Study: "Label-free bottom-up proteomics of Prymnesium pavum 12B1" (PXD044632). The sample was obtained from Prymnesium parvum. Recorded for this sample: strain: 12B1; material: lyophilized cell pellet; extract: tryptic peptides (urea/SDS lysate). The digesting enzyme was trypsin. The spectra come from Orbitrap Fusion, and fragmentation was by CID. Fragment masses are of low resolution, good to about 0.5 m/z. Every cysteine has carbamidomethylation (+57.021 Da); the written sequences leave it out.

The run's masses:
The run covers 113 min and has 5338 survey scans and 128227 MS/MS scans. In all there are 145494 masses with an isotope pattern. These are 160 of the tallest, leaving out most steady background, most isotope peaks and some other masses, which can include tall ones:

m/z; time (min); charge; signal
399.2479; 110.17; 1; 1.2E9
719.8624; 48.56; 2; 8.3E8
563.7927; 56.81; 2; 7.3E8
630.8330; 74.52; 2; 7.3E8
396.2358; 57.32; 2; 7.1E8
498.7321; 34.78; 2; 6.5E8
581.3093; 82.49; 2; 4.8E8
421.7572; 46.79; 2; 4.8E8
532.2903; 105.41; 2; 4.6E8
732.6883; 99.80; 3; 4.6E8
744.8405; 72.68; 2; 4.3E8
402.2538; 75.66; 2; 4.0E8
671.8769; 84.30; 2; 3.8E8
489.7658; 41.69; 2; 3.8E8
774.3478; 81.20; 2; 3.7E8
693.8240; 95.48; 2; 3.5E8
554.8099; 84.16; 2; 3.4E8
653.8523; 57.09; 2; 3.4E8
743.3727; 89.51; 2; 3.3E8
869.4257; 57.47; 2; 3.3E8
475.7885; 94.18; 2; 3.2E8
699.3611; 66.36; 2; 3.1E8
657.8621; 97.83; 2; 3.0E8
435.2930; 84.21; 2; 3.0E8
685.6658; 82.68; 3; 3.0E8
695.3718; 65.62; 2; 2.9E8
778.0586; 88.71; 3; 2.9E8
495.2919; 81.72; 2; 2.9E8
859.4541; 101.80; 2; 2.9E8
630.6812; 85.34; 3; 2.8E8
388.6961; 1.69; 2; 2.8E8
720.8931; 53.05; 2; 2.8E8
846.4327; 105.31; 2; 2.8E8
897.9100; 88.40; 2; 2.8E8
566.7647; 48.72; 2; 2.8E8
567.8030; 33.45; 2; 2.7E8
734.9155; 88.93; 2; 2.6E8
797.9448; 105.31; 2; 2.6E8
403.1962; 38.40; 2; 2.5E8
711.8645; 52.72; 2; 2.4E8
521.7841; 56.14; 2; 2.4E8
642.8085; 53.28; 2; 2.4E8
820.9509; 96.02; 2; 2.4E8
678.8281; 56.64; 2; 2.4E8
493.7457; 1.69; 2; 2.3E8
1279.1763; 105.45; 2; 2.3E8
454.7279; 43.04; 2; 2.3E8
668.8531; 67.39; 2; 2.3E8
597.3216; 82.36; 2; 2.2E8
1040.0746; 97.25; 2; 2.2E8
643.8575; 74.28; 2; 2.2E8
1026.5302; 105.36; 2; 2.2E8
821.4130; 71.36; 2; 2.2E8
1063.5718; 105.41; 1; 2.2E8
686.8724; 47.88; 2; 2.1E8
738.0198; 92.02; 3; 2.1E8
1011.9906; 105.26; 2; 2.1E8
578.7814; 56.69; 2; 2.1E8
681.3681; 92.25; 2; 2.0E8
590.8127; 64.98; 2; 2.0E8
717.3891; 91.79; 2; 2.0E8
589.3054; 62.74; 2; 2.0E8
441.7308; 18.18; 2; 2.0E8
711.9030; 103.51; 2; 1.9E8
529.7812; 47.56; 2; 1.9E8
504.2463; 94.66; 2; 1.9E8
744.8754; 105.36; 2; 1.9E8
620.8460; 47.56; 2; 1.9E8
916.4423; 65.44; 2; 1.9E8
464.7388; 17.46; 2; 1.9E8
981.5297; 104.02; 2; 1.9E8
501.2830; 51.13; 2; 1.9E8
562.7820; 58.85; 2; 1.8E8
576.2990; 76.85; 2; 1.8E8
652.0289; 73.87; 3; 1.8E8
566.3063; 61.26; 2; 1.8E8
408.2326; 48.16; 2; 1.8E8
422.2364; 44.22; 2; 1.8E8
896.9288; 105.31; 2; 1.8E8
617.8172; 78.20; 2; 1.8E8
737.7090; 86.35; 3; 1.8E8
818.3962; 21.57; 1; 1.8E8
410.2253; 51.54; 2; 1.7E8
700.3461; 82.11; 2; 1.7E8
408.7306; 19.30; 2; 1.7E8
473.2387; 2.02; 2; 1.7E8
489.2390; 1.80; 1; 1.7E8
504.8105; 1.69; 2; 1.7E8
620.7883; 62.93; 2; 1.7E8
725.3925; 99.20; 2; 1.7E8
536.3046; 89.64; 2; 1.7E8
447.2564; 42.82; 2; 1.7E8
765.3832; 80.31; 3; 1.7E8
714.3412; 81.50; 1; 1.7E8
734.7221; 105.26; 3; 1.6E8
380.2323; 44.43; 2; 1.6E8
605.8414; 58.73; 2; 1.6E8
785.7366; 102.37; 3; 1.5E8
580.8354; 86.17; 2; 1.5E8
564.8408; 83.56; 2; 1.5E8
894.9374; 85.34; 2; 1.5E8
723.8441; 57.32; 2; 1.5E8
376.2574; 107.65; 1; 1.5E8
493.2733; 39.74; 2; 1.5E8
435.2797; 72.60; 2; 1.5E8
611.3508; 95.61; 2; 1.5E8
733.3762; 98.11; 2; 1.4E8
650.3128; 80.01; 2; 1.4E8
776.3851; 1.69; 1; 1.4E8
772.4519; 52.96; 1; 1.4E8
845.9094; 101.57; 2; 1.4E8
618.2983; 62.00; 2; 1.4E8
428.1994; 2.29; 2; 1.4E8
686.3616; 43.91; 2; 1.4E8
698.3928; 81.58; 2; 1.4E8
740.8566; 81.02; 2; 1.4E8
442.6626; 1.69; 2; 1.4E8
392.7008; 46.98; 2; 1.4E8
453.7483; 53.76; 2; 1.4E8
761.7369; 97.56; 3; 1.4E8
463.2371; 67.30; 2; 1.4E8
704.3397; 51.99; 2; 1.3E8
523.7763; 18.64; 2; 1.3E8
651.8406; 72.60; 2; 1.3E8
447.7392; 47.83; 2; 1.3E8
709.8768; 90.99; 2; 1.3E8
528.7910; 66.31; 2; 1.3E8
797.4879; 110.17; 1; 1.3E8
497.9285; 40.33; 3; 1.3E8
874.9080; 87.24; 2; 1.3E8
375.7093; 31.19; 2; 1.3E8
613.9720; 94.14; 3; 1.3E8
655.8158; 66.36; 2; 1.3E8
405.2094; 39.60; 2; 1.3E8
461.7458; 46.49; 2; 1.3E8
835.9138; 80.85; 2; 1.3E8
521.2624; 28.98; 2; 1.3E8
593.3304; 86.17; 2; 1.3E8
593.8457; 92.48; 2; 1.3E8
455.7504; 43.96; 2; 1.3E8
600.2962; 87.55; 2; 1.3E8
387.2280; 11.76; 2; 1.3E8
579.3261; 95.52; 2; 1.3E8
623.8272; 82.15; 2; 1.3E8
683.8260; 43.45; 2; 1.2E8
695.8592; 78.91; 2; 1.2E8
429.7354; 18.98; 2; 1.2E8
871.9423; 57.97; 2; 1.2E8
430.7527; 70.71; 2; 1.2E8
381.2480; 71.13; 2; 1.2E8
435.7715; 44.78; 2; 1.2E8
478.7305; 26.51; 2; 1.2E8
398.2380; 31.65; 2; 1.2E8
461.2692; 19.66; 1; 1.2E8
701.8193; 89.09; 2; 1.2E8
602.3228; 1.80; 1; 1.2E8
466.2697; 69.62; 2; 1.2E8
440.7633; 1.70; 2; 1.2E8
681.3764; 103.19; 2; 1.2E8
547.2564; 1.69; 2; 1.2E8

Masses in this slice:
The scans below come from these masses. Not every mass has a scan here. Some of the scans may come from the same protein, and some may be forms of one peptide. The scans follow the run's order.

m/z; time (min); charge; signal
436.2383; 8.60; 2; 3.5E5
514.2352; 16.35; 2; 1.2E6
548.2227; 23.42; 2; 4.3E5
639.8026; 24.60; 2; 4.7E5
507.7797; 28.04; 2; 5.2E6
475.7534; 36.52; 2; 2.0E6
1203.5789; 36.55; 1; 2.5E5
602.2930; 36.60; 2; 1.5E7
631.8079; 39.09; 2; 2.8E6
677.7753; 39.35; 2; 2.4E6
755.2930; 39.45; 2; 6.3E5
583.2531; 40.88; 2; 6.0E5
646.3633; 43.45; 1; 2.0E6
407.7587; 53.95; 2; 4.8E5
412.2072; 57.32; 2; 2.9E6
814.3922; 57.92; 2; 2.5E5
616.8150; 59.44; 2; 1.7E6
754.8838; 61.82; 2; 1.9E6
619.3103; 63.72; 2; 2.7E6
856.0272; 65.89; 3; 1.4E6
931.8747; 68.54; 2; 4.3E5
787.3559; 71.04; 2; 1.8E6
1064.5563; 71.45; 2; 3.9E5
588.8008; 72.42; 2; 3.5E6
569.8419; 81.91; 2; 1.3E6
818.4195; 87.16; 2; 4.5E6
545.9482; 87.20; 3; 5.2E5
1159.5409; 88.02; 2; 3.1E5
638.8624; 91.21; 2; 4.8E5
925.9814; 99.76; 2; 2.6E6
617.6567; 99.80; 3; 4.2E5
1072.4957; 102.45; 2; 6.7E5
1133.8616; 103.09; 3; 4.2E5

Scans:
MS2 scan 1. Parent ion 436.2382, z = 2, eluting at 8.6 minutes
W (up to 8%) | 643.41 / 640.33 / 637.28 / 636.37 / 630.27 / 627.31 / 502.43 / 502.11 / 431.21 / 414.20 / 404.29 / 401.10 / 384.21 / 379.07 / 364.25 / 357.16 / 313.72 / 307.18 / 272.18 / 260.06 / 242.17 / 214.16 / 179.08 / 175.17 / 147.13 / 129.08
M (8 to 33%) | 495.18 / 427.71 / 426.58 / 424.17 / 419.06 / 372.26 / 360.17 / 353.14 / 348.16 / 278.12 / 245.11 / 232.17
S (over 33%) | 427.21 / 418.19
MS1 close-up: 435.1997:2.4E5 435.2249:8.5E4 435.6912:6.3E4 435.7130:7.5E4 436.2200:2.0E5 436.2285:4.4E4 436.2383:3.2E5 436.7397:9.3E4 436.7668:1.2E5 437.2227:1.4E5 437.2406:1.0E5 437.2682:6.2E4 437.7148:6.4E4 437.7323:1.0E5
ID: QLQAAQGR
Assignment confidence: secure
Source protein: Amine oxidase (AB1Y20_010887, A0AB34ISK6)
Fragment assignments: y1 = 175.17, y2 = 232.17, b2 = 242.17, b3-17 = 353.14, y3 = 360.17, y7^2 = 372.26, y4-17 = 414.20, b4-17 = 424.17, precursor-18^2 = 427.21, y4 = 431.21, b5-17 = 495.18, y6 = 630.27, b6 = 640.33

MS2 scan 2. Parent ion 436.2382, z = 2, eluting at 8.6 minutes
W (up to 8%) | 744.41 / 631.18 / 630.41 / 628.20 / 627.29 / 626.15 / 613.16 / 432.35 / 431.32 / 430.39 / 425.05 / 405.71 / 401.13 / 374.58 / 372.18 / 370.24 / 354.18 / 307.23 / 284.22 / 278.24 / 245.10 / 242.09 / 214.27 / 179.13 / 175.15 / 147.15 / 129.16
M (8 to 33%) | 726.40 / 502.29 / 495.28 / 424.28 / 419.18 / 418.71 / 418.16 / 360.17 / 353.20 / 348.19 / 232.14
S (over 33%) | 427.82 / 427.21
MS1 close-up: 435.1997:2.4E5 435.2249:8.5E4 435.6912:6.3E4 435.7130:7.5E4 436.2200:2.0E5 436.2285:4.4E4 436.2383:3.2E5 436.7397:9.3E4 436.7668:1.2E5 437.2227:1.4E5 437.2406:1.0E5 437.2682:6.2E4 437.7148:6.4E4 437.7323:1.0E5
The same precursor as scan 1 and at about the same time. Recurring here: scan 1's b2, y1, y2, y3, y4, y6 and y7^2.
ID: QLQAAQGR
Assignment confidence: secure
Source protein: Amine oxidase (AB1Y20_010887, A0AB34ISK6)
Fragment assignments: y1 = 175.15, y2 = 232.14, b2 = 242.09, b3-17 = 353.20, y3 = 360.17, b3 = 370.24, y7^2 = 372.18, b4-17 = 424.28, precursor-18^2 = 427.21, y4 = 431.32, b5-17 = 495.28, y5 = 502.29, y6 = 630.41, y7-17 = 726.40

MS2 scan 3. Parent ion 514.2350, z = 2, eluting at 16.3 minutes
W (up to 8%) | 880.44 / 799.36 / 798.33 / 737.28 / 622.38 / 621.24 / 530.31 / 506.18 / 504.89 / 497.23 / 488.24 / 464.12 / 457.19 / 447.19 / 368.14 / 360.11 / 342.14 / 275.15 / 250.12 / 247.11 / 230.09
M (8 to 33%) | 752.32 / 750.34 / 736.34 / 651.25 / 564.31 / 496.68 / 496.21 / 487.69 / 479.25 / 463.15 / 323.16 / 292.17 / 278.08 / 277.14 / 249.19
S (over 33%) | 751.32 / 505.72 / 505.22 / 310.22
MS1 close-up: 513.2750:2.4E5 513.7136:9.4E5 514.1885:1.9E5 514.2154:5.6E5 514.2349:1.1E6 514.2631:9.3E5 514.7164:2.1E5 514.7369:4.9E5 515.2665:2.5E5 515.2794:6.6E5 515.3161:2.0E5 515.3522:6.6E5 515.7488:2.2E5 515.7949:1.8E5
ID: QTFSTSDGGK
Assignment confidence: probable
Source protein: Adaptor protein ClpS core domain-containing protein (AB1Y20_000220, A0AB34K4Q7)
Fragment assignments: b2 = 230.09, b3-17 = 360.11, b4-17 = 447.19, y5 = 463.15, precursor-18^2 = 505.22, y6 = 564.31, y7 = 651.25, b7-17 = 750.34, y8 = 798.33

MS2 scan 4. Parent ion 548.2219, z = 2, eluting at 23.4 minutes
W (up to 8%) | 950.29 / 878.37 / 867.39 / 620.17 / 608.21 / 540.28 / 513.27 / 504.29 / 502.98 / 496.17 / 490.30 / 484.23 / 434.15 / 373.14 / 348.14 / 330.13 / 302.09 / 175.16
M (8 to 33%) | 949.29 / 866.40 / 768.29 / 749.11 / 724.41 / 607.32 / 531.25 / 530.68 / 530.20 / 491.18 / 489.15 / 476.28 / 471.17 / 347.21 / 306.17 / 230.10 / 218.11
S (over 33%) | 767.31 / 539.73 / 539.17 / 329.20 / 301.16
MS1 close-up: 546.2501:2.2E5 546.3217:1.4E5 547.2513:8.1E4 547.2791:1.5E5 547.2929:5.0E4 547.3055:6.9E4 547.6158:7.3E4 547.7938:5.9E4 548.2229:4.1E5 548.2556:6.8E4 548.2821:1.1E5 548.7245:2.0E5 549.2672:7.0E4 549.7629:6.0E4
ID: GGDVCMEEAK
Assignment confidence: secure
Source protein: AB hydrolase-1 domain-containing protein (AB1Y20_005985, A0AB34J392)
Fragment assignments: y2 = 218.11, b3 = 230.10, a4 = 301.16, b4 = 329.20, y3 = 347.21, b5-18 = 471.17, y4 = 476.28, b5 = 489.15, y8^2 = 491.18, precursor-18^2 = 539.17, y5 = 607.32, y5+i = 608.21, b6 = 620.17, y6 = 767.31, y6+i = 768.29, y7 = 866.40, y7+i = 867.39, b8 = 878.37, b9 = 949.29, b9+i = 950.29

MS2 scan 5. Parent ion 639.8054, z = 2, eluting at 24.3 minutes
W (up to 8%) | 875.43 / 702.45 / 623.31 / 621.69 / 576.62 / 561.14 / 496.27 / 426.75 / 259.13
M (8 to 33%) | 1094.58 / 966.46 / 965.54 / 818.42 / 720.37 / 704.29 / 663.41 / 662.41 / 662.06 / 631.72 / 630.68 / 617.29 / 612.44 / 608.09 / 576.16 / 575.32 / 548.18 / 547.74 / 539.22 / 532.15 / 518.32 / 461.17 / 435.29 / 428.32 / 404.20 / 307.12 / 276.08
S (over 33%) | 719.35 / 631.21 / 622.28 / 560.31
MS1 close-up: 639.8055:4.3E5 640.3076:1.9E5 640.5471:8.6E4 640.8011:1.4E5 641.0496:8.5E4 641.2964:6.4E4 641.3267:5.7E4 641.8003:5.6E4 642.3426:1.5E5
ID: AIEM[Oxidation]VGSGNGATR
Assignment confidence: secure
Source protein: peptidylprolyl isomerase (AB1Y20_008117, A0AB34IUI5)
Fragment assignments: y2-17 = 259.13, y2 = 276.08, y4 = 404.20, b4 = 461.17, y5 = 518.32, y11^2 = 547.74, b5 = 560.31, b5+i = 561.14, y6 = 575.32, y6+i = 576.16, b6 = 617.29, precursor-18^2 = 631.21, y7 = 662.41, y7+i = 663.41, y8-17 = 702.45, b7 = 704.29, y8 = 719.35, y8+i = 720.37, y9 = 818.42, b9 = 875.43, y10 = 965.54, y10+i = 966.46, y11 = 1094.58

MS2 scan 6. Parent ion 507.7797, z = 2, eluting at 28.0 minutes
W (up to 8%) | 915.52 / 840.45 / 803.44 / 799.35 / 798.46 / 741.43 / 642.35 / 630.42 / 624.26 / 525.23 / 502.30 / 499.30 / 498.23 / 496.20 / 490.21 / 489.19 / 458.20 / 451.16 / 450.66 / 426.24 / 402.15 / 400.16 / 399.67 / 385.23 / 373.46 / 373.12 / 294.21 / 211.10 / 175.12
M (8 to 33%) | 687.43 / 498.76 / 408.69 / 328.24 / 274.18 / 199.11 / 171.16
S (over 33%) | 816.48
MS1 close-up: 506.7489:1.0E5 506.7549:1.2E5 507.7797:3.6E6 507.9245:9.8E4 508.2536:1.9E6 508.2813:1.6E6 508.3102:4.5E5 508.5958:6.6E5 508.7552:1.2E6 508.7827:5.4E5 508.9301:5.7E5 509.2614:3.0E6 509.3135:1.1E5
ID: VVEGQEVVR
Assignment confidence: secure
Source protein: peptidylprolyl isomerase (AB1Y20_008117, A0AB34IUI5)
Fragment assignments: a2 = 171.16, y1 = 175.12, b2 = 199.11, y2 = 274.18, b3 = 328.24, y3 = 373.46, b4 = 385.23, y7^2 = 408.69, y8^2 = 458.20, precursor-18^2 = 498.76, y4 = 502.30, y5 = 630.42, b6 = 642.35, y6 = 687.43, b7 = 741.43, y7-18 = 798.46, y7 = 816.48, b8 = 840.45, y8 = 915.52

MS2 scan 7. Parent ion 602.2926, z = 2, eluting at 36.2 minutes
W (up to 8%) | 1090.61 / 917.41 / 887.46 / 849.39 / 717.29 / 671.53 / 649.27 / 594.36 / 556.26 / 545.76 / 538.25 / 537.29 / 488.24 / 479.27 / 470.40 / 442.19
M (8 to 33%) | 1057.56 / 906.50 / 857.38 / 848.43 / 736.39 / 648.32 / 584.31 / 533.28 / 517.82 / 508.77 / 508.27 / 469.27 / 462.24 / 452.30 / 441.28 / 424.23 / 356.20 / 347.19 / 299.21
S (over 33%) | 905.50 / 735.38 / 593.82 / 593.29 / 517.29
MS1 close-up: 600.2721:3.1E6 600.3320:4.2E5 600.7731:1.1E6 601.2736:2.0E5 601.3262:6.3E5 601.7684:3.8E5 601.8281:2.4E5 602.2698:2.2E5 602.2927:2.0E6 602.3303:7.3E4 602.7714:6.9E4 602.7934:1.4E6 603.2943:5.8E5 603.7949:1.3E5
ID: LGQGLSDADAEK
Assignment confidence: secure
Source protein: Ribulose-phosphate 3-epimerase (AB1Y20_018421, A0AB34JQN3)
Fragment assignments: b3 = 299.21, y3 = 347.19, b4 = 356.20, a5 = 441.28, b5-17 = 452.30, y4 = 462.24, b5 = 469.27, b5+i = 470.40, y10-18^2 = 508.27, y10^2 = 517.29, y5 = 533.28, b6-18 = 538.25, y11^2 = 545.76, b6 = 556.26, precursor-18^2 = 593.29, y6 = 648.32, y6+i = 649.27, b7 = 671.53, y7-18 = 717.29, y7 = 735.38, y7+i = 736.39, y8 = 848.43, y8+i = 849.39, b9 = 857.38, y9-18 = 887.46, y9 = 905.50, y9+i = 906.50, b11 = 1057.56, y11 = 1090.61

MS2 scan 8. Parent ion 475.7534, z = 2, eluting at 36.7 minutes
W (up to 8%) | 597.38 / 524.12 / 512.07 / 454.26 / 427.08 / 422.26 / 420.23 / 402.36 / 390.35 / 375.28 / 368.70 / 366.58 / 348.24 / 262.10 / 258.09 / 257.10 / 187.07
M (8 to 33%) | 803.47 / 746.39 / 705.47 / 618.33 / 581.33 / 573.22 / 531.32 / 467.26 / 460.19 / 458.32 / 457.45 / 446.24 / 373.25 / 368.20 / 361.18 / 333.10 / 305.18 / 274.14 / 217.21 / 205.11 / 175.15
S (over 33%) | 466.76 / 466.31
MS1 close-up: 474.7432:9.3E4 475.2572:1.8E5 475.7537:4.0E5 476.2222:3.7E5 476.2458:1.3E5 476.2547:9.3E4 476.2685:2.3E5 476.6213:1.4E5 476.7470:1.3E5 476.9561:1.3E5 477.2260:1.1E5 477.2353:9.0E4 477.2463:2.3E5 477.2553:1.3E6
ID: FGGASASVVR
Assignment confidence: secure
Source protein: Uncharacterized protein (AB1Y20_001975, A0AB34J7Q3)
Fragment assignments: y1 = 175.15, b2-18 = 187.07, b2 = 205.11, b3 = 262.10, y2 = 274.14, a4 = 305.18, b4 = 333.10, y3 = 373.25, b5 = 420.23, y4 = 460.19, precursor-18^2 = 466.76, y5 = 531.32, y6 = 618.33, y8 = 746.39, y9 = 803.47

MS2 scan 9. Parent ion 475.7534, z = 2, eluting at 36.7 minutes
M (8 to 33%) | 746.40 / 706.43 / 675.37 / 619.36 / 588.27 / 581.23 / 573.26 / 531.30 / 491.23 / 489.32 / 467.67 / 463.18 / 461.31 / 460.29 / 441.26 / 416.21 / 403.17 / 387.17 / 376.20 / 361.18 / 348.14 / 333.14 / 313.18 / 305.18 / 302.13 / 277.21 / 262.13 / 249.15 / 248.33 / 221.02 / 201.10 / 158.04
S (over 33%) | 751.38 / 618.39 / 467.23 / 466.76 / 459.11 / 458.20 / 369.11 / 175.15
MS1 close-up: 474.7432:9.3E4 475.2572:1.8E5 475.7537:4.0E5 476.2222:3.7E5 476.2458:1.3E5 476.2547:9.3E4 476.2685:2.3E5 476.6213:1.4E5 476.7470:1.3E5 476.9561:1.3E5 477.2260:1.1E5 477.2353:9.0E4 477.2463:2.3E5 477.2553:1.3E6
The same precursor as scan 8 and at about the same time. Recurring here: that scan's b3, b4, y1, y4, y5, y6 and y8.
ID: FGGASASVVR
Assignment confidence: secure
Source protein: Uncharacterized protein (AB1Y20_001975, A0AB34J7Q3)
Fragment assignments: y1 = 175.15, b3 = 262.13, a4 = 305.18, b4 = 333.14, y4 = 460.29, precursor-18^2 = 466.76, b6 = 491.23, y5 = 531.30, y6 = 618.39, y6+i = 619.36, y8 = 746.40

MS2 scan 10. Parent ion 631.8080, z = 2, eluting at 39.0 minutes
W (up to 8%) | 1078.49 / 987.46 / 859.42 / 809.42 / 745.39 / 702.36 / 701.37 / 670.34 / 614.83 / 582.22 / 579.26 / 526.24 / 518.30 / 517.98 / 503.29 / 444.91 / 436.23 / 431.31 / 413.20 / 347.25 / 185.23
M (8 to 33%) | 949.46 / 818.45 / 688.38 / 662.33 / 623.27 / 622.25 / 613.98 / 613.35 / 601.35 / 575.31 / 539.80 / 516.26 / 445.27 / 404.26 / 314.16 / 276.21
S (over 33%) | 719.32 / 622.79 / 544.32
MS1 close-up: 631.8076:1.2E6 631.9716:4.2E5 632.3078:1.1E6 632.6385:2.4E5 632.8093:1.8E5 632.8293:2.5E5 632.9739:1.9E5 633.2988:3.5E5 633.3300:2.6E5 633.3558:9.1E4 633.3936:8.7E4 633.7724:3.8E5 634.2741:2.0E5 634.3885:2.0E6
Compared with scan 5, the neutral mass is about 15.99 Da lighter. Recurring here: that scan's y2, y4, y5, y6, y7, y8 and y9. Shifted by that mass: scan 5's b4 to 445.27, b5 to 544.32, b6 to 601.35, b7 to 688.38, b9 to 859.42.
ID: AIEMVGSGNGATR
Assignment confidence: secure
Source protein: peptidylprolyl isomerase (AB1Y20_008117, A0AB34IUI5)
Fragment assignments: b2 = 185.23, y2 = 276.21, b3 = 314.16, y3 = 347.25, y4 = 404.26, b4 = 445.27, a5 = 516.26, y5 = 518.30, b5-18 = 526.24, y11^2 = 539.80, b5 = 544.32, y6 = 575.31, b6 = 601.35, precursor-18^2 = 622.79, y7 = 662.33, b7-18 = 670.34, b7 = 688.38, y8-18 = 701.37, y8 = 719.32, b8 = 745.39, y9 = 818.45, b9 = 859.42, y10 = 949.46, b11 = 987.46, y11 = 1078.49

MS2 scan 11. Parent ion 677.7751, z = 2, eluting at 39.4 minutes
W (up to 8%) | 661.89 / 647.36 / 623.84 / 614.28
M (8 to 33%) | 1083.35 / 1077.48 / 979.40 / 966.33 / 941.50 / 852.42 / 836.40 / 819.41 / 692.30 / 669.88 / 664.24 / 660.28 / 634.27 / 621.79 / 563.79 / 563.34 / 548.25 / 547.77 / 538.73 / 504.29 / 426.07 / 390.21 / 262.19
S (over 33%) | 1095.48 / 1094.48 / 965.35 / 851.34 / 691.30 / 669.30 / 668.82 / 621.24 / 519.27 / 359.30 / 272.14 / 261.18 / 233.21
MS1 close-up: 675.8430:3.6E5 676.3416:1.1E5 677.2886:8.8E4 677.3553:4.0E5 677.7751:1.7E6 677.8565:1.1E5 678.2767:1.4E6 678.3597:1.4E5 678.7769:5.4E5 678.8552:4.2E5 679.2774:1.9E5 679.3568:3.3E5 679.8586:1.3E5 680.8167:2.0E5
ID: IFENCGDCSPR
Assignment confidence: secure
Source protein: Amine oxidase (AB1Y20_014544, A0AB34IAU5)
Fragment assignments: a2 = 233.21, b2 = 261.18, y2 = 272.14, y3 = 359.30, b3 = 390.21, b4 = 504.29, y4 = 519.27, y9-18^2 = 538.73, y9^2 = 547.77, y10^2 = 621.24, y5 = 634.27, b5-17 = 647.36, b5 = 664.24, precursor-18^2 = 668.82, y6 = 691.30, y6+i = 692.30, b7-17 = 819.41, b7 = 836.40, y7 = 851.34, y7+i = 852.42, y8 = 965.35, y8+i = 966.33, b8-17 = 979.40, y9-17 = 1077.48, b9 = 1083.35, y9 = 1094.48, y9+i = 1095.48

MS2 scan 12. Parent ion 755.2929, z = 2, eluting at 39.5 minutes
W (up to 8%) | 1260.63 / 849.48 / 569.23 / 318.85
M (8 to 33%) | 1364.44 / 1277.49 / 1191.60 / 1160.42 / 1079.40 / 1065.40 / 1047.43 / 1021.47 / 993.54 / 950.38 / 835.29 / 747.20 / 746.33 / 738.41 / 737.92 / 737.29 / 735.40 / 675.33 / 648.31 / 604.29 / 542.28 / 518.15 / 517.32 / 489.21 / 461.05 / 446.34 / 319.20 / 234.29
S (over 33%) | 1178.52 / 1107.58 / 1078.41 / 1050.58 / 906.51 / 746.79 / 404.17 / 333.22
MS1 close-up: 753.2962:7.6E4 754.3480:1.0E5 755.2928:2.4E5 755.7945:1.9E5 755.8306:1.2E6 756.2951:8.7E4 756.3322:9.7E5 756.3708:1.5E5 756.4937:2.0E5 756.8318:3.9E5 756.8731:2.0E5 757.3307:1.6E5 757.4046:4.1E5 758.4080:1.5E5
ID: SCALGADCADCGPR
Assignment confidence: secure
Source protein: Uncharacterized protein (AB1Y20_006591, A0AB34J0R8)
Fragment assignments: b3 = 319.20, a4 = 404.17, y4 or b5 = 489.21, b6-18 = 542.28, y5 = 604.29, y6 or b7 = 675.33, precursor-18^2 = 746.79, y7 or b8 = 835.29, b9 = 906.51, y8 = 950.38, y9 or b10 = 1021.47, y10 = 1078.41, y10+i = 1079.40, y11 = 1191.60

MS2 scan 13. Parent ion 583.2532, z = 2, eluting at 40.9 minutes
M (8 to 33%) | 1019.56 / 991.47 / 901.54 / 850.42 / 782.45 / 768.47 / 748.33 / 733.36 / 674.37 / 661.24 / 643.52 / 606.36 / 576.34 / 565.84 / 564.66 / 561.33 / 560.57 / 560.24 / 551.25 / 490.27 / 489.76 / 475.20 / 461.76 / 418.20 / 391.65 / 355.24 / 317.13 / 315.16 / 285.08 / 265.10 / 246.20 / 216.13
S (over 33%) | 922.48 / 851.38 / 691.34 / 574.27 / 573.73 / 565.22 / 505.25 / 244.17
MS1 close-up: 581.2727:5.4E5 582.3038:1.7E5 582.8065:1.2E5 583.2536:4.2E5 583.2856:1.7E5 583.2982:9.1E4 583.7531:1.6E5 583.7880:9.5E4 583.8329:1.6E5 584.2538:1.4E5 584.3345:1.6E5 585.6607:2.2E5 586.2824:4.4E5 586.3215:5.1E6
ID: GWACDASTAAR
Assignment confidence: secure
Source protein: Uncharacterized protein (AB1Y20_006591, A0AB34J0R8)
Fragment assignments: a2 = 216.13, b2 = 244.17, y2 = 246.20, b3 = 315.16, y3 = 317.13, y4 = 418.20, y9^2 = 461.76, b4 = 475.20, y5 = 505.25, precursor-18^2 = 574.27, y6 = 576.34, b6 = 661.24, y7-17 = 674.37, y7 = 691.34, b7 = 748.33, y8 = 851.38, y9 = 922.48, b10 = 991.47

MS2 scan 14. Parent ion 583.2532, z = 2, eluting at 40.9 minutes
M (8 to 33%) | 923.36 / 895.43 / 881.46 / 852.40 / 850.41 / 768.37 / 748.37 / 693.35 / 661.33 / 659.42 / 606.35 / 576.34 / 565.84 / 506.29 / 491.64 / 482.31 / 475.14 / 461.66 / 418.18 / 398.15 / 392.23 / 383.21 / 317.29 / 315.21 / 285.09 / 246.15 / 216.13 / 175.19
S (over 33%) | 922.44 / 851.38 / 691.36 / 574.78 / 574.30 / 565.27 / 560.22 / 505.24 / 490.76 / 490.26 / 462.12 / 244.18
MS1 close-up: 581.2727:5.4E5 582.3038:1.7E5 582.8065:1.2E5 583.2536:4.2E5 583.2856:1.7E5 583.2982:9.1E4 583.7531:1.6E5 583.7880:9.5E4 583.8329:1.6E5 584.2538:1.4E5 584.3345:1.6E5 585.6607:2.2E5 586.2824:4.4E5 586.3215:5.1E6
Same precursor as scan 13 and at about the same time. The peaks in common include that scan's y3, y4, y5, y6, y7, y8, y9 and y9^2.
ID: GWACDASTAAR
Assignment confidence: secure
Source protein: Uncharacterized protein (AB1Y20_006591, A0AB34J0R8)
Fragment assignments: y1 = 175.19, a2 = 216.13, b2 = 244.18, y2 = 246.15, b3 = 315.21, y3 = 317.29, y4 = 418.18, y9^2 = 462.12, b4 = 475.14, y5 = 505.24, y5+i = 506.29, precursor-18^2 = 574.30, y6 = 576.34, b6 = 661.33, y7 = 691.36, b7 = 748.37, y8 = 851.38, y8+i = 852.40, y9 = 922.44, y9+i = 923.36

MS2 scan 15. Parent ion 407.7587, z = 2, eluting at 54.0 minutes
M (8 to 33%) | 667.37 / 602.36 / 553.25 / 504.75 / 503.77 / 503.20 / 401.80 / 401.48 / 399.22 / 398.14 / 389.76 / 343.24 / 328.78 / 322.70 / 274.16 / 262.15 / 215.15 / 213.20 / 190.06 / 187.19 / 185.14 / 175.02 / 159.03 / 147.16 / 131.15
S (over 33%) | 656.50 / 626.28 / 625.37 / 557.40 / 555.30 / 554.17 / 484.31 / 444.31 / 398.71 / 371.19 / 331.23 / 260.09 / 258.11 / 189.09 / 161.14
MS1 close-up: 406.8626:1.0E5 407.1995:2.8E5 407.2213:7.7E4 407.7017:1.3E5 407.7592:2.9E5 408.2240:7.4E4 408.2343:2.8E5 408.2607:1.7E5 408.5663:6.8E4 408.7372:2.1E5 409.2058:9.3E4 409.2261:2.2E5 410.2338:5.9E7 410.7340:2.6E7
ID: SAVLLGVR
Assignment confidence: secure
Source protein: Uncharacterized protein (AB1Y20_014128, A0AB34IFJ4)
Fragment assignments: a2 = 131.15, b2 = 159.03, y1 = 175.02, b3 = 258.11, y2 = 274.16, y6^2 = 328.78, y3 = 331.23, a4 = 343.24, b4 = 371.19, precursor-18^2 = 398.71, y4 = 444.31, b5 = 484.31, y5 = 557.40, y6 = 656.50

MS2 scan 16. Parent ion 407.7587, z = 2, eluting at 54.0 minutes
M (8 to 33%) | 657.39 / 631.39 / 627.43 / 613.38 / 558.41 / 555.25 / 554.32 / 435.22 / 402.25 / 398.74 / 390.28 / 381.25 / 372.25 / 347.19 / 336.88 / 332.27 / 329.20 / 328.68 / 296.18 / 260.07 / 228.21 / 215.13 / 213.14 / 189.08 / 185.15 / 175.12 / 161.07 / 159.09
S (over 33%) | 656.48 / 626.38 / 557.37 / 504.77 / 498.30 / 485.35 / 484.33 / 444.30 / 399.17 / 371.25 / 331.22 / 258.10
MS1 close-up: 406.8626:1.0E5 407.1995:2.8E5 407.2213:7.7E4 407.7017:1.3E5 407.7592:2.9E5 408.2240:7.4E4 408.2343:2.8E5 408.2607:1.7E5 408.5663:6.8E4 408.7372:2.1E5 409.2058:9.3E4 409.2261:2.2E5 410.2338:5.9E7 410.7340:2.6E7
The same precursor as scan 15 and at about the same time. Shared peaks include scan 15's b3, b4, b5, y1, y3, y4, y5 and y6.
ID: SAVLLGVR
Assignment confidence: secure
Source protein: Uncharacterized protein (AB1Y20_014128, A0AB34IFJ4)
Fragment assignments: b2 = 159.09, y1 = 175.12, b3 = 258.10, y3 = 331.22, b4 = 371.25, precursor-18^2 = 398.74, y4 = 444.30, b5 = 484.33, y5 = 557.37, y6 = 656.48, y6+i = 657.39

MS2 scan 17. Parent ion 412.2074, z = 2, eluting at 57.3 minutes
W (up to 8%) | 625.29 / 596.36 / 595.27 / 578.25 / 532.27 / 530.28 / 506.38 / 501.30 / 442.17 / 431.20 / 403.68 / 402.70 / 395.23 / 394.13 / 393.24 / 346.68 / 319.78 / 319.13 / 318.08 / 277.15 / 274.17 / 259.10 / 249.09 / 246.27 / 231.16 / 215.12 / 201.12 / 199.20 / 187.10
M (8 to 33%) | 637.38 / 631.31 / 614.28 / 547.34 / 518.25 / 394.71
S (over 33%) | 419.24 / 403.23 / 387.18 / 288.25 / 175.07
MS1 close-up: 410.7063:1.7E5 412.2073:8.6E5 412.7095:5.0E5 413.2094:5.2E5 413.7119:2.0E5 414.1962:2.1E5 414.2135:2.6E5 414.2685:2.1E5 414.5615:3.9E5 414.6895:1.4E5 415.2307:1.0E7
ID: GEMLFAR
Assignment confidence: secure
Source protein: protein xylosyltransferase (AB1Y20_014260, A0AB34ID73)
Fragment assignments: y1 = 175.07, b2 = 187.10, y2 = 246.27, b3 = 318.08, y3 = 393.24, precursor-18^2 = 403.23, b4 = 431.20, y4 = 506.38, b5 = 578.25, b6-18 = 631.31, y5 = 637.38

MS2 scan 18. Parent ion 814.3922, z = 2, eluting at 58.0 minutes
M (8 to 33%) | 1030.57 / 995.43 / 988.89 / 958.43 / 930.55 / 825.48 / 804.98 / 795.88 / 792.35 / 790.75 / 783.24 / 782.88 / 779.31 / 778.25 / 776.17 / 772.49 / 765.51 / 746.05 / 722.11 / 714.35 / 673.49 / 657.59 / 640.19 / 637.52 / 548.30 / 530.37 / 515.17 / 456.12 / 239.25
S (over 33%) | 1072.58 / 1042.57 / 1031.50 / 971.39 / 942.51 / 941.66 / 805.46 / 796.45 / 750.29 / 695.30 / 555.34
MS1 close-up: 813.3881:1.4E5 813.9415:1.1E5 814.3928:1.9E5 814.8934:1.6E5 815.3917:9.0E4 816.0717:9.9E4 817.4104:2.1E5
ID: QALCLAGAEAQGGEPR
Assignment confidence: probable
Source protein: protein xylosyltransferase (AB1Y20_014260, A0AB34ID73)
Fragment assignments: b4-17 = 456.12, y5 = 515.17, b6-17 = 640.19, y7 or b7 = 714.35, y15^2 = 750.29, precursor-18^2 = 805.46, y8-18 = 825.48, y10 = 971.39, y11 = 1042.57

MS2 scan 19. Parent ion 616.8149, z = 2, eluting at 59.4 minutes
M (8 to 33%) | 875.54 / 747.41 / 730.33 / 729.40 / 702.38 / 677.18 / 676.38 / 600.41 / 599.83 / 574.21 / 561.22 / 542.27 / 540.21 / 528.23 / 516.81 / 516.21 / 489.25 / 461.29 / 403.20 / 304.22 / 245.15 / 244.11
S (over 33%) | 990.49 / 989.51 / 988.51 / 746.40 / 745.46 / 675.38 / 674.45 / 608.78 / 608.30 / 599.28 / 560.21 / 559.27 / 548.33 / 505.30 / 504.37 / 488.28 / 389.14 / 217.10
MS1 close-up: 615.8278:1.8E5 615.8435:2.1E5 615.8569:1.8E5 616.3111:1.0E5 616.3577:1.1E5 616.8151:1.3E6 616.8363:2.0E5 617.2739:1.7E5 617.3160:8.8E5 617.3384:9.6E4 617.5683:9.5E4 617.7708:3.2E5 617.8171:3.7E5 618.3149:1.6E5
ID: MINEAGLTVER
Assignment confidence: secure
Source protein: Nucleoside diphosphate kinase (AB1Y20_021388, A0AB34JJF8)
Fragment assignments: a2 = 217.10, b2 = 245.15, y2 = 304.22, y3 = 403.20, b4 = 488.28, y4 = 504.37, b5-17 = 542.27, b5 = 559.27, y6 = 674.45, b7 = 729.40, y7 = 745.46, y9 = 988.51

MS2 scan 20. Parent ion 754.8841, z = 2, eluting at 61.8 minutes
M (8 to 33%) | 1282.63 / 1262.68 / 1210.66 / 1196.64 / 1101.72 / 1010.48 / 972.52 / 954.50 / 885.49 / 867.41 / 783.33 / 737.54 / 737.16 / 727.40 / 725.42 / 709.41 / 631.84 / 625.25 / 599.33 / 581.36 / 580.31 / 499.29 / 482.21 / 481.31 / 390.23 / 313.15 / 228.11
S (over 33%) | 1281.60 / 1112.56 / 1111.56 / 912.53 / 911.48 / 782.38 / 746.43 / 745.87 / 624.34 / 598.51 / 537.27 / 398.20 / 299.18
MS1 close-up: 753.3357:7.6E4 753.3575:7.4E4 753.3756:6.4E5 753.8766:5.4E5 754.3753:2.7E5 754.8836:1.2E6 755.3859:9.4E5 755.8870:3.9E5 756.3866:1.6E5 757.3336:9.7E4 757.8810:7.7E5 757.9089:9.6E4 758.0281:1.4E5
ID: VQAVTVEGTSFTNR
Assignment confidence: secure
Source protein: Uncharacterized protein (AB1Y20_001975, A0AB34J7Q3)
Fragment assignments: b2 = 228.11, b3 = 299.18, y3 = 390.23, b4 = 398.20, b5-18 = 481.31, b5 = 499.29, y4 = 537.27, b6-18 = 580.31, b6 = 598.51, b6+i = 599.33, y5 = 624.34, y5+i = 625.25, b7-18 = 709.41, y6 = 725.42, b7 = 727.40, precursor-18^2 = 745.87, y7 = 782.38, y7+i = 783.33, b9-18 = 867.41, b9 = 885.49, y8 = 911.48, y8+i = 912.53, b10-18 = 954.50, b10 = 972.52, y9 = 1010.48, b11-18 = 1101.72, y10 = 1111.56, y10+i = 1112.56, y11 = 1210.66, y12 = 1281.60, y12+i = 1282.63

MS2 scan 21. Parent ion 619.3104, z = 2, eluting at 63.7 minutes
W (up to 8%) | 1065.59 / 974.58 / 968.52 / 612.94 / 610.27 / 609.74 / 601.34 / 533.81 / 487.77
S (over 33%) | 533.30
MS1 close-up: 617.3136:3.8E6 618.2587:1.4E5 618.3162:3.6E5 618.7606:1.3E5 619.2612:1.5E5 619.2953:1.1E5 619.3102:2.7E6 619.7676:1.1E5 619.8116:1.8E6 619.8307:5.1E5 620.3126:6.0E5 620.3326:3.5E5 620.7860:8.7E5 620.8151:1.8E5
ID: TAPPGYAYIER
Assignment confidence: uncertain
Source protein: Amine oxidase (AB1Y20_014544, A0AB34IAU5), if the peptide is right
Fragment assignments: y9^2 = 533.30, precursor-18^2 = 610.27, y8 = 968.52, y9 = 1065.59

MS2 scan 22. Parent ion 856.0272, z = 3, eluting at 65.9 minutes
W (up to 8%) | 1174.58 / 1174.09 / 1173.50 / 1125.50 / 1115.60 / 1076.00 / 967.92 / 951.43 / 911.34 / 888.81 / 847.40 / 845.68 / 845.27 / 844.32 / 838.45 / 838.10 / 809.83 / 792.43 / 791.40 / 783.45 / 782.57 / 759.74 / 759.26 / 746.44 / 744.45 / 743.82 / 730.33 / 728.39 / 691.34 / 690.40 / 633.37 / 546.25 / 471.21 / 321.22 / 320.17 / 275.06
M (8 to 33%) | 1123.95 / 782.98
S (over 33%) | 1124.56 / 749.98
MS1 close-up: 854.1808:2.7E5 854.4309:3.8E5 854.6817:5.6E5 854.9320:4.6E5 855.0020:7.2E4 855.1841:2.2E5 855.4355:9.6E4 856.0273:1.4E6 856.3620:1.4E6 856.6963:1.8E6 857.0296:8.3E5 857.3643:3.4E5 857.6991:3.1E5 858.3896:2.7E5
ID: GYVPSELMATHGEDQCTDNEGGAK
Assignment confidence: secure
Source protein: Amine oxidase (AB1Y20_014544, A0AB34IAU5)
Fragment assignments: b3 = 320.17, y21^3 = 749.98, y22^3 = 782.98, y8 = 791.40, y16^2 = 845.68, y17^2 = 911.34, y21^2 = 1123.95

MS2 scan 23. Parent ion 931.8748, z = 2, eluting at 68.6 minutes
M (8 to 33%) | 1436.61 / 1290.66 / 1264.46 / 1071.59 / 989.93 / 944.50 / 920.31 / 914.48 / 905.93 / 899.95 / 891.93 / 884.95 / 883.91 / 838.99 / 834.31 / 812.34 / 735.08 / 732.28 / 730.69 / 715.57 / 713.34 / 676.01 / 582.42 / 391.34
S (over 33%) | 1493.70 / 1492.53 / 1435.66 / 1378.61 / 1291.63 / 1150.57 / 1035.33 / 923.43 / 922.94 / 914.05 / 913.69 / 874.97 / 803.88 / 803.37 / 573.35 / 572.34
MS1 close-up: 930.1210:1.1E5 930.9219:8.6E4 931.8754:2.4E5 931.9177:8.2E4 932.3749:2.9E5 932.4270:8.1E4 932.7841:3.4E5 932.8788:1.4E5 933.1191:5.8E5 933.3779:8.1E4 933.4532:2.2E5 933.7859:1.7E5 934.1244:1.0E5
ID: DAALGGDLDDDDDDEVGR
Assignment confidence: probable
Source protein: E3 UFM1-protein ligase 1 homolog (AB1Y20_014859, A0AB34JW52)
Fragment assignments: a7 = 572.34, b7-18 = 582.42, b8 = 713.34, y15^2 = 803.37, y16^2 = 838.99, y8 = 920.31, precursor-18^2 = 922.94, y9 = 1035.33, y10 = 1150.57, y12 = 1378.61, y13 = 1435.66, y13+i = 1436.61, y14 = 1492.53, y14+i = 1493.70

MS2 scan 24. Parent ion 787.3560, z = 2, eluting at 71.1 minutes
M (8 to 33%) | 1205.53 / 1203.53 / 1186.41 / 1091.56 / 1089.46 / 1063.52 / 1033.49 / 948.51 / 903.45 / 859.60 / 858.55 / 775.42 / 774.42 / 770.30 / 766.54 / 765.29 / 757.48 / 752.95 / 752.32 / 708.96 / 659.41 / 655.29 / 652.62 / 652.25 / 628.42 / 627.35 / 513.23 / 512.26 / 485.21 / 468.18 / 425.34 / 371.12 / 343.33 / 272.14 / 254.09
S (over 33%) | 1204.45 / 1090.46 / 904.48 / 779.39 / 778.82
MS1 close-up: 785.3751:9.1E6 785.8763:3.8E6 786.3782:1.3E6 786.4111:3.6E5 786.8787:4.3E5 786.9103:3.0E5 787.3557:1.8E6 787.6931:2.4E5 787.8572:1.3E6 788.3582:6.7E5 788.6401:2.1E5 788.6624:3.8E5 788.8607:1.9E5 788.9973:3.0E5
ID: GTLVNGEEFDSSYR
Assignment confidence: secure
Source protein: peptidylprolyl isomerase (AB1Y20_008117, A0AB34IUI5)
Fragment assignments: b3 = 272.14, a4 = 343.33, y3 = 425.34, b5 = 485.21, y4 = 512.26, y5 = 627.35, y6 = 774.42, precursor-18^2 = 778.82, y7 = 903.45, y9 = 1089.46, y10 = 1203.53

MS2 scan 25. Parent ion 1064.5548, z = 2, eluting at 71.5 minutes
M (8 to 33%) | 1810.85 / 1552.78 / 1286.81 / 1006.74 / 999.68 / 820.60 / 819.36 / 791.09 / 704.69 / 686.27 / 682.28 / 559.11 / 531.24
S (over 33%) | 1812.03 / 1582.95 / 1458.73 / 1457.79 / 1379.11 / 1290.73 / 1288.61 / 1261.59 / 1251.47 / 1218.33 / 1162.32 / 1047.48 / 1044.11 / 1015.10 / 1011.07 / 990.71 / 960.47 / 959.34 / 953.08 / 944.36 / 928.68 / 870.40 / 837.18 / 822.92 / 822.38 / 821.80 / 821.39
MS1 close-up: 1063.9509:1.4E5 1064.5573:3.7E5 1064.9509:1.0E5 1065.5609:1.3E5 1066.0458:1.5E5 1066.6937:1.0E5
ID: unidentified

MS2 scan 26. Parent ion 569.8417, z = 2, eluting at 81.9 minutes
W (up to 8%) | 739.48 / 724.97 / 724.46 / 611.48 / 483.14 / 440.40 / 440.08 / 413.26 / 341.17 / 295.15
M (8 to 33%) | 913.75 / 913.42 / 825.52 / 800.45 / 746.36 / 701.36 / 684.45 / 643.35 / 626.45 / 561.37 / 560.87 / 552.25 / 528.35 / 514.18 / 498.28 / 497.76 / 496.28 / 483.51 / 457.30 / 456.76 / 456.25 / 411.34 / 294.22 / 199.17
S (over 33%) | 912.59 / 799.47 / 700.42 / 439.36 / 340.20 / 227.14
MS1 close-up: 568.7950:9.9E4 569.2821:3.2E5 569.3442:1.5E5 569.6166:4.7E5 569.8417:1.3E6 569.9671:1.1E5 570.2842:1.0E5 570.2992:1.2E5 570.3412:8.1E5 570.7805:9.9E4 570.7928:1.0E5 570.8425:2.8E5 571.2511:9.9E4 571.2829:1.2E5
ID: LLLVGDGPNLK
Assignment confidence: secure
Source protein: Acyltransferase 3 domain-containing protein (AB1Y20_009293, A0AB34K5A1)
Fragment assignments: a2 = 199.17, b2 = 227.14, b3 = 340.20, a4 = 411.34, b4 = 439.36, y9^2 = 456.76, b5 = 496.28, y5 = 528.35, precursor-18^2 = 560.87, b6 = 611.48, y6 = 643.35, y7 = 700.42, y7+i = 701.36, y8 = 799.47, y8+i = 800.45, y9 = 912.59, y9+i = 913.42

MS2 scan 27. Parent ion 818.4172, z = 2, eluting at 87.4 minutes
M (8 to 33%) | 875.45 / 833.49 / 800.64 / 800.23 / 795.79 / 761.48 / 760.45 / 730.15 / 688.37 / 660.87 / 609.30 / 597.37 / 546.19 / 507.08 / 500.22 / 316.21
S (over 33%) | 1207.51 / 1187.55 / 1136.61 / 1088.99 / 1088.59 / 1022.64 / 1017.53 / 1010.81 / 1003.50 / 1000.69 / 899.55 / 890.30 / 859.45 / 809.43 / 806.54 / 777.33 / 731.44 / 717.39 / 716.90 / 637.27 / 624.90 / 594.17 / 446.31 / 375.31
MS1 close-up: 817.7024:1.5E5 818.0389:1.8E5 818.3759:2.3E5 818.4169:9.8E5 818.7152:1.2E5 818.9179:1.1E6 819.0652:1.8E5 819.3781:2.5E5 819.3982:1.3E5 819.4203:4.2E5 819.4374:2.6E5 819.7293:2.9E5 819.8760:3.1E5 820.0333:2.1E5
ID: SEVLANYQGDIASLR
Assignment confidence: secure
Source protein: Alpha-galactosidase (AB1Y20_019588, A0AB34JRG3)
Fragment assignments: b3 = 316.21, y3 = 375.31, y4 = 446.31, b5 = 500.22, b6-17 = 597.37, y12^2 = 660.87, y7 = 731.44, b7-17 = 760.45, b7 = 777.33, precursor-18^2 = 809.43, y8 = 859.45, y9 = 1022.64, y10 = 1136.61, y11 = 1207.51

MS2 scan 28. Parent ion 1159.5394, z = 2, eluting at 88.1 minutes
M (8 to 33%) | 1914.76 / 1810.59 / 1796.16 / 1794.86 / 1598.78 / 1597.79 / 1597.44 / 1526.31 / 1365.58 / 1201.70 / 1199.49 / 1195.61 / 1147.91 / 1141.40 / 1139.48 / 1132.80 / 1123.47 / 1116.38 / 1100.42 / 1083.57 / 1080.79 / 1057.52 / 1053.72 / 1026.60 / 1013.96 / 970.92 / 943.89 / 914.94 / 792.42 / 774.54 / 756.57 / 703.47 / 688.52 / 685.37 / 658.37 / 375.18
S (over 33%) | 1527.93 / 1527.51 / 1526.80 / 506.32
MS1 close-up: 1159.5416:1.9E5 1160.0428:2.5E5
ID: VSFASGTAAPAYSCAGGGSIPFSR
Assignment confidence: uncertain
Source protein: NADH:ubiquinone oxidoreductase intermediate-associated protein 30 domain-containing protein (AB1Y20_020795, A0AB34K0G4), if the peptide is right
Fragment assignments: y4 = 506.32, y6-18 = 688.52, b8-18 = 703.47, b9-18 = 774.54, b9 = 792.42, y22-18^2 = 1057.52, b12 = 1123.47, y12 = 1195.61, y15 = 1526.80, y16 = 1597.79, y16+i = 1598.78, b20-18 = 1794.86

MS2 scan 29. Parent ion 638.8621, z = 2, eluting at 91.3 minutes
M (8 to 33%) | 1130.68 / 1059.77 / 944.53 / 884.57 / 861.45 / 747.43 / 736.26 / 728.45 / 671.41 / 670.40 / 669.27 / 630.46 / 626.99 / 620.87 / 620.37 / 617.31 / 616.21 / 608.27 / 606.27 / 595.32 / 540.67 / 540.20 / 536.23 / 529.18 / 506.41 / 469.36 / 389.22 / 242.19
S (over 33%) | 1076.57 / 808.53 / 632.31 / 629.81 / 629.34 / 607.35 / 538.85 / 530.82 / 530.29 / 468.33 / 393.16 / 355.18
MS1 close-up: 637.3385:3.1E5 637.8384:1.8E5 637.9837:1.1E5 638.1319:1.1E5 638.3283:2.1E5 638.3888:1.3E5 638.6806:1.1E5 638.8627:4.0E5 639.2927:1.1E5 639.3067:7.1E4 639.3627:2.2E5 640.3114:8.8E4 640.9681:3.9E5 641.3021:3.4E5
ID: SLSQNLQLFVK
Assignment confidence: secure
Source protein: E3 UFM1-protein ligase 1 homolog (AB1Y20_014859, A0AB34JW52)
Fragment assignments: y3 = 393.16, y4 = 506.41, b5 = 530.29, y9^2 = 538.85, y10^2 = 595.32, y5-17 = 617.31, precursor-18^2 = 629.81, y6 = 747.43, y7 = 861.45, b8 = 884.57, y9 = 1076.57, b10 = 1130.68

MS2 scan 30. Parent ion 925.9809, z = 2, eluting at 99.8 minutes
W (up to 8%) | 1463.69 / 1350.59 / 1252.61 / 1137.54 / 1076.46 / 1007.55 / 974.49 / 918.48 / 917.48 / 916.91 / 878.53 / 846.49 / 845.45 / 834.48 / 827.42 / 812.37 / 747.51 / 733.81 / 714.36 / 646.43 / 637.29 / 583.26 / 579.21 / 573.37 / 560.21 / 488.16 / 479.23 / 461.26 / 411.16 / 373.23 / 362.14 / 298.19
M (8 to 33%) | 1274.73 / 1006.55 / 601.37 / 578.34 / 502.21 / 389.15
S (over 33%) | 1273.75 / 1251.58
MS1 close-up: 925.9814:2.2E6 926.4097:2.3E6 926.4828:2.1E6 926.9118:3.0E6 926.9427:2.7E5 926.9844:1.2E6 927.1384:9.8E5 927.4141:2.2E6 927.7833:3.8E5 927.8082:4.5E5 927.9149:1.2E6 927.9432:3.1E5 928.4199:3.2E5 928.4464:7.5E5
ID: VVDYTPGITASTMLNIR
Assignment confidence: probable
Source protein: Amine oxidase (AB1Y20_014544, A0AB34IAU5)
Fragment assignments: b5-18 = 560.21, b5 = 578.34, b5+i = 579.21, y12^2 = 637.29, y5 = 646.43, b7-18 = 714.36, y6 = 747.51, b8-18 = 827.42, y7 = 834.48, b8 = 845.45, b8+i = 846.49, precursor-18^2 = 916.91, y9 = 1006.55, y9+i = 1007.55, y12 = 1273.75, y12+i = 1274.73

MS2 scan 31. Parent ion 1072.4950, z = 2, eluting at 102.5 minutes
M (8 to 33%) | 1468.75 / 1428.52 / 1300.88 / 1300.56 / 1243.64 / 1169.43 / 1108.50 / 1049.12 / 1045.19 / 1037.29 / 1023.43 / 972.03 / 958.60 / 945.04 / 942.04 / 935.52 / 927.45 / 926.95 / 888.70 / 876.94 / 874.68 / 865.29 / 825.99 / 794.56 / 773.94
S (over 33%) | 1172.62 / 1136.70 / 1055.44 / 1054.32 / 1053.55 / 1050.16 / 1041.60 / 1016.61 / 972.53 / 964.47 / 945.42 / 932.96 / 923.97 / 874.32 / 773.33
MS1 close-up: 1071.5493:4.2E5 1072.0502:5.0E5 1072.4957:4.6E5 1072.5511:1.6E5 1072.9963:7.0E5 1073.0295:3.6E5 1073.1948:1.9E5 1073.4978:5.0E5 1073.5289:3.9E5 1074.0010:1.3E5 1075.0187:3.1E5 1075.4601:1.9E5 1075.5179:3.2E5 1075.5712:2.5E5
ID: GFFETFDGAVGAATGPENATGK
Assignment confidence: probable
Source protein: Uncharacterized protein (AB1Y20_001975, A0AB34J7Q3)
Fragment assignments: y8 = 773.33, y9 = 874.32, y10 = 945.42, b9 = 972.53, y11 = 1016.61, y13 = 1172.62, y14 = 1243.64, y15 = 1300.56, b15 = 1428.52

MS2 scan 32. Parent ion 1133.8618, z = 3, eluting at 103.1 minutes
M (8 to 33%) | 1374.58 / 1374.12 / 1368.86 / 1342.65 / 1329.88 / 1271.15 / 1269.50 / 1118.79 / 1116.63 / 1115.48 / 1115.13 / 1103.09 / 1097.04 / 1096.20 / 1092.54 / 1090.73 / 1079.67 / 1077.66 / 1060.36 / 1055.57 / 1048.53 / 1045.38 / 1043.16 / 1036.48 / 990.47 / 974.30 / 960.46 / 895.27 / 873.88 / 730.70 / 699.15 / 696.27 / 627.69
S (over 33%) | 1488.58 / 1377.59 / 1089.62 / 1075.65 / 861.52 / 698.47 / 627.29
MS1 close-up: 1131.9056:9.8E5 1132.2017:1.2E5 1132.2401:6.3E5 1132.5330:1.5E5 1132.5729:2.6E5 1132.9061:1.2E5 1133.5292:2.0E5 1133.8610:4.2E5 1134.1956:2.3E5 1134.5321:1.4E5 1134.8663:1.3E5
ID: AITVGSSEIDDQASSFSNSGPCLDVYAPGGQIR picked at isotope +1
Assignment confidence: uncertain
Source protein: Subtilisin (AB1Y20_018843, A0AB34JSH1), if the peptide is right
Fragment assignments: y6 = 627.29, y7 = 698.47, y8 = 861.52, y9 or y18-18^2 = 960.46, y10 = 1075.65, b25^2 = 1269.50, y24^2 = 1271.15, b14 = 1374.58, b27-18^2 = 1377.59

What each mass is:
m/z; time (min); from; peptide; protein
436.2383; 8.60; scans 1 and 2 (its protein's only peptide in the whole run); QLQAAQGR; Amine oxidase (A0AB34ISK6) (rests on one peptide)
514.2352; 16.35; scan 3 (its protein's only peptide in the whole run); QTFSTSDGGK; Adaptor protein ClpS core domain-containing protein (A0AB34K4Q7) (rests on one peptide)
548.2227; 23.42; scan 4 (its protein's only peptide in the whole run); GGDVCMEEAK; AB hydrolase-1 domain-containing protein (A0AB34J392) (rests on one peptide)
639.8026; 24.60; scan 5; AIEM[Oxidation]VGSGNGATR; peptidylprolyl isomerase (A0AB34IUI5)
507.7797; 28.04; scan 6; VVEGQEVVR; peptidylprolyl isomerase (A0AB34IUI5)
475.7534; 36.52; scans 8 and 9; FGGASASVVR; Uncharacterized protein (A0AB34J7Q3)
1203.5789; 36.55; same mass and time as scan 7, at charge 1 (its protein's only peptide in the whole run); LGQGLSDADAEK; Ribulose-phosphate 3-epimerase (A0AB34JQN3) (rests on one peptide)
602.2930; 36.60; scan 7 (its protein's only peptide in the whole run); LGQGLSDADAEK; Ribulose-phosphate 3-epimerase (A0AB34JQN3) (rests on one peptide)
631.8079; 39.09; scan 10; AIEMVGSGNGATR; peptidylprolyl isomerase (A0AB34IUI5)
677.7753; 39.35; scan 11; IFENCGDCSPR; Amine oxidase (A0AB34IAU5)
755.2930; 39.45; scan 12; SCALGADCADCGPR; Uncharacterized protein (A0AB34J0R8)
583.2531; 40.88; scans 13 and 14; GWACDASTAAR; Uncharacterized protein (A0AB34J0R8)
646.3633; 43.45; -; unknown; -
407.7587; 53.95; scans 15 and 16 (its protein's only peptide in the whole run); SAVLLGVR; Uncharacterized protein (A0AB34IFJ4) (rests on one peptide)
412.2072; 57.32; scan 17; GEMLFAR; protein xylosyltransferase (A0AB34ID73)
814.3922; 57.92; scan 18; QALCLAGAEAQGGEPR; protein xylosyltransferase (A0AB34ID73)
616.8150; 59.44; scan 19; MINEAGLTVER; Nucleoside diphosphate kinase (A0AB34JJF8)
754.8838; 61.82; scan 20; VQAVTVEGTSFTNR; Uncharacterized protein (A0AB34J7Q3)
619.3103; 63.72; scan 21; TAPPGYAYIER (uncertain); Amine oxidase (A0AB34IAU5), if the peptide is right
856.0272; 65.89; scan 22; GYVPSELMATHGEDQCTDNEGGAK; Amine oxidase (A0AB34IAU5)
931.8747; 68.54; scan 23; DAALGGDLDDDDDDEVGR; E3 UFM1-protein ligase 1 homolog (A0AB34JW52)
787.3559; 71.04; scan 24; GTLVNGEEFDSSYR; peptidylprolyl isomerase (A0AB34IUI5)
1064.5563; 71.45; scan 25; unknown; -
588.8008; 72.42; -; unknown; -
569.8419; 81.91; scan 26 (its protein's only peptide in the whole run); LLLVGDGPNLK; Acyltransferase 3 domain-containing protein (A0AB34K5A1) (rests on one peptide)
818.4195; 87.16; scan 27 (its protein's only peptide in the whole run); SEVLANYQGDIASLR; Alpha-galactosidase (A0AB34JRG3) (rests on one peptide)
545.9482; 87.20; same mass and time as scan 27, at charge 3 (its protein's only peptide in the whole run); SEVLANYQGDIASLR; Alpha-galactosidase (A0AB34JRG3) (rests on one peptide)
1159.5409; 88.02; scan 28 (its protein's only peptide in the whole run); VSFASGTAAPAYSCAGGGSIPFSR (uncertain); NADH:ubiquinone oxidoreductase intermediate-associated protein 30 domain-containing protein (A0AB34K0G4), if the peptide is right (rests on one peptide)
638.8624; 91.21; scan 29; SLSQNLQLFVK; E3 UFM1-protein ligase 1 homolog (A0AB34JW52)
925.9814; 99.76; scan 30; VVDYTPGITASTMLNIR; Amine oxidase (A0AB34IAU5)
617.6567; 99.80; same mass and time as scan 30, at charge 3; VVDYTPGITASTMLNIR; Amine oxidase (A0AB34IAU5)
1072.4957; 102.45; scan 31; GFFETFDGAVGAATGPENATGK; Uncharacterized protein (A0AB34J7Q3)
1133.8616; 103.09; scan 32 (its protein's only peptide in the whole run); AITVGSSEIDDQASSFSNSGPCLDVYAPGGQIR picked at isotope +1 (uncertain); Subtilisin (A0AB34JSH1), if the peptide is right (rests on one peptide)

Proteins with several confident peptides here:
- Scans 5, 6, 10 and 24: 3 peptides of peptidylprolyl isomerase (AB1Y20_008117, A0AB34IUI5). These scans cover residues 72-85 and 343-364 of its 381 residues.
- Scans 8, 9, 20 and 31: 3 peptides of Uncharacterized protein (AB1Y20_001975, A0AB34J7Q3). These scans cover residues 37-46, 79-100 and 280-293 of its 347 residues.
- Scans 11, 22 and 30: 3 peptides of Amine oxidase (AB1Y20_014544, A0AB34IAU5). These scans cover residues 264-287, 418-434 and 519-529 of its 541 residues. Scan 21 may belong here too.
- Scans 12, 13 and 14: 2 peptides of Uncharacterized protein (AB1Y20_006591, A0AB34J0R8). These scans cover residues 97-110 and 398-408 of its 639 residues.
- Scans 17 and 18: 2 peptides of protein xylosyltransferase (AB1Y20_014260, A0AB34ID73). These scans cover residues 417-423 and 532-547 of its 684 residues.
- Scans 23 and 29: 2 peptides of E3 UFM1-protein ligase 1 homolog (AB1Y20_014859, A0AB34JW52). These scans cover residues 445-462 and 558-568 of its 786 residues.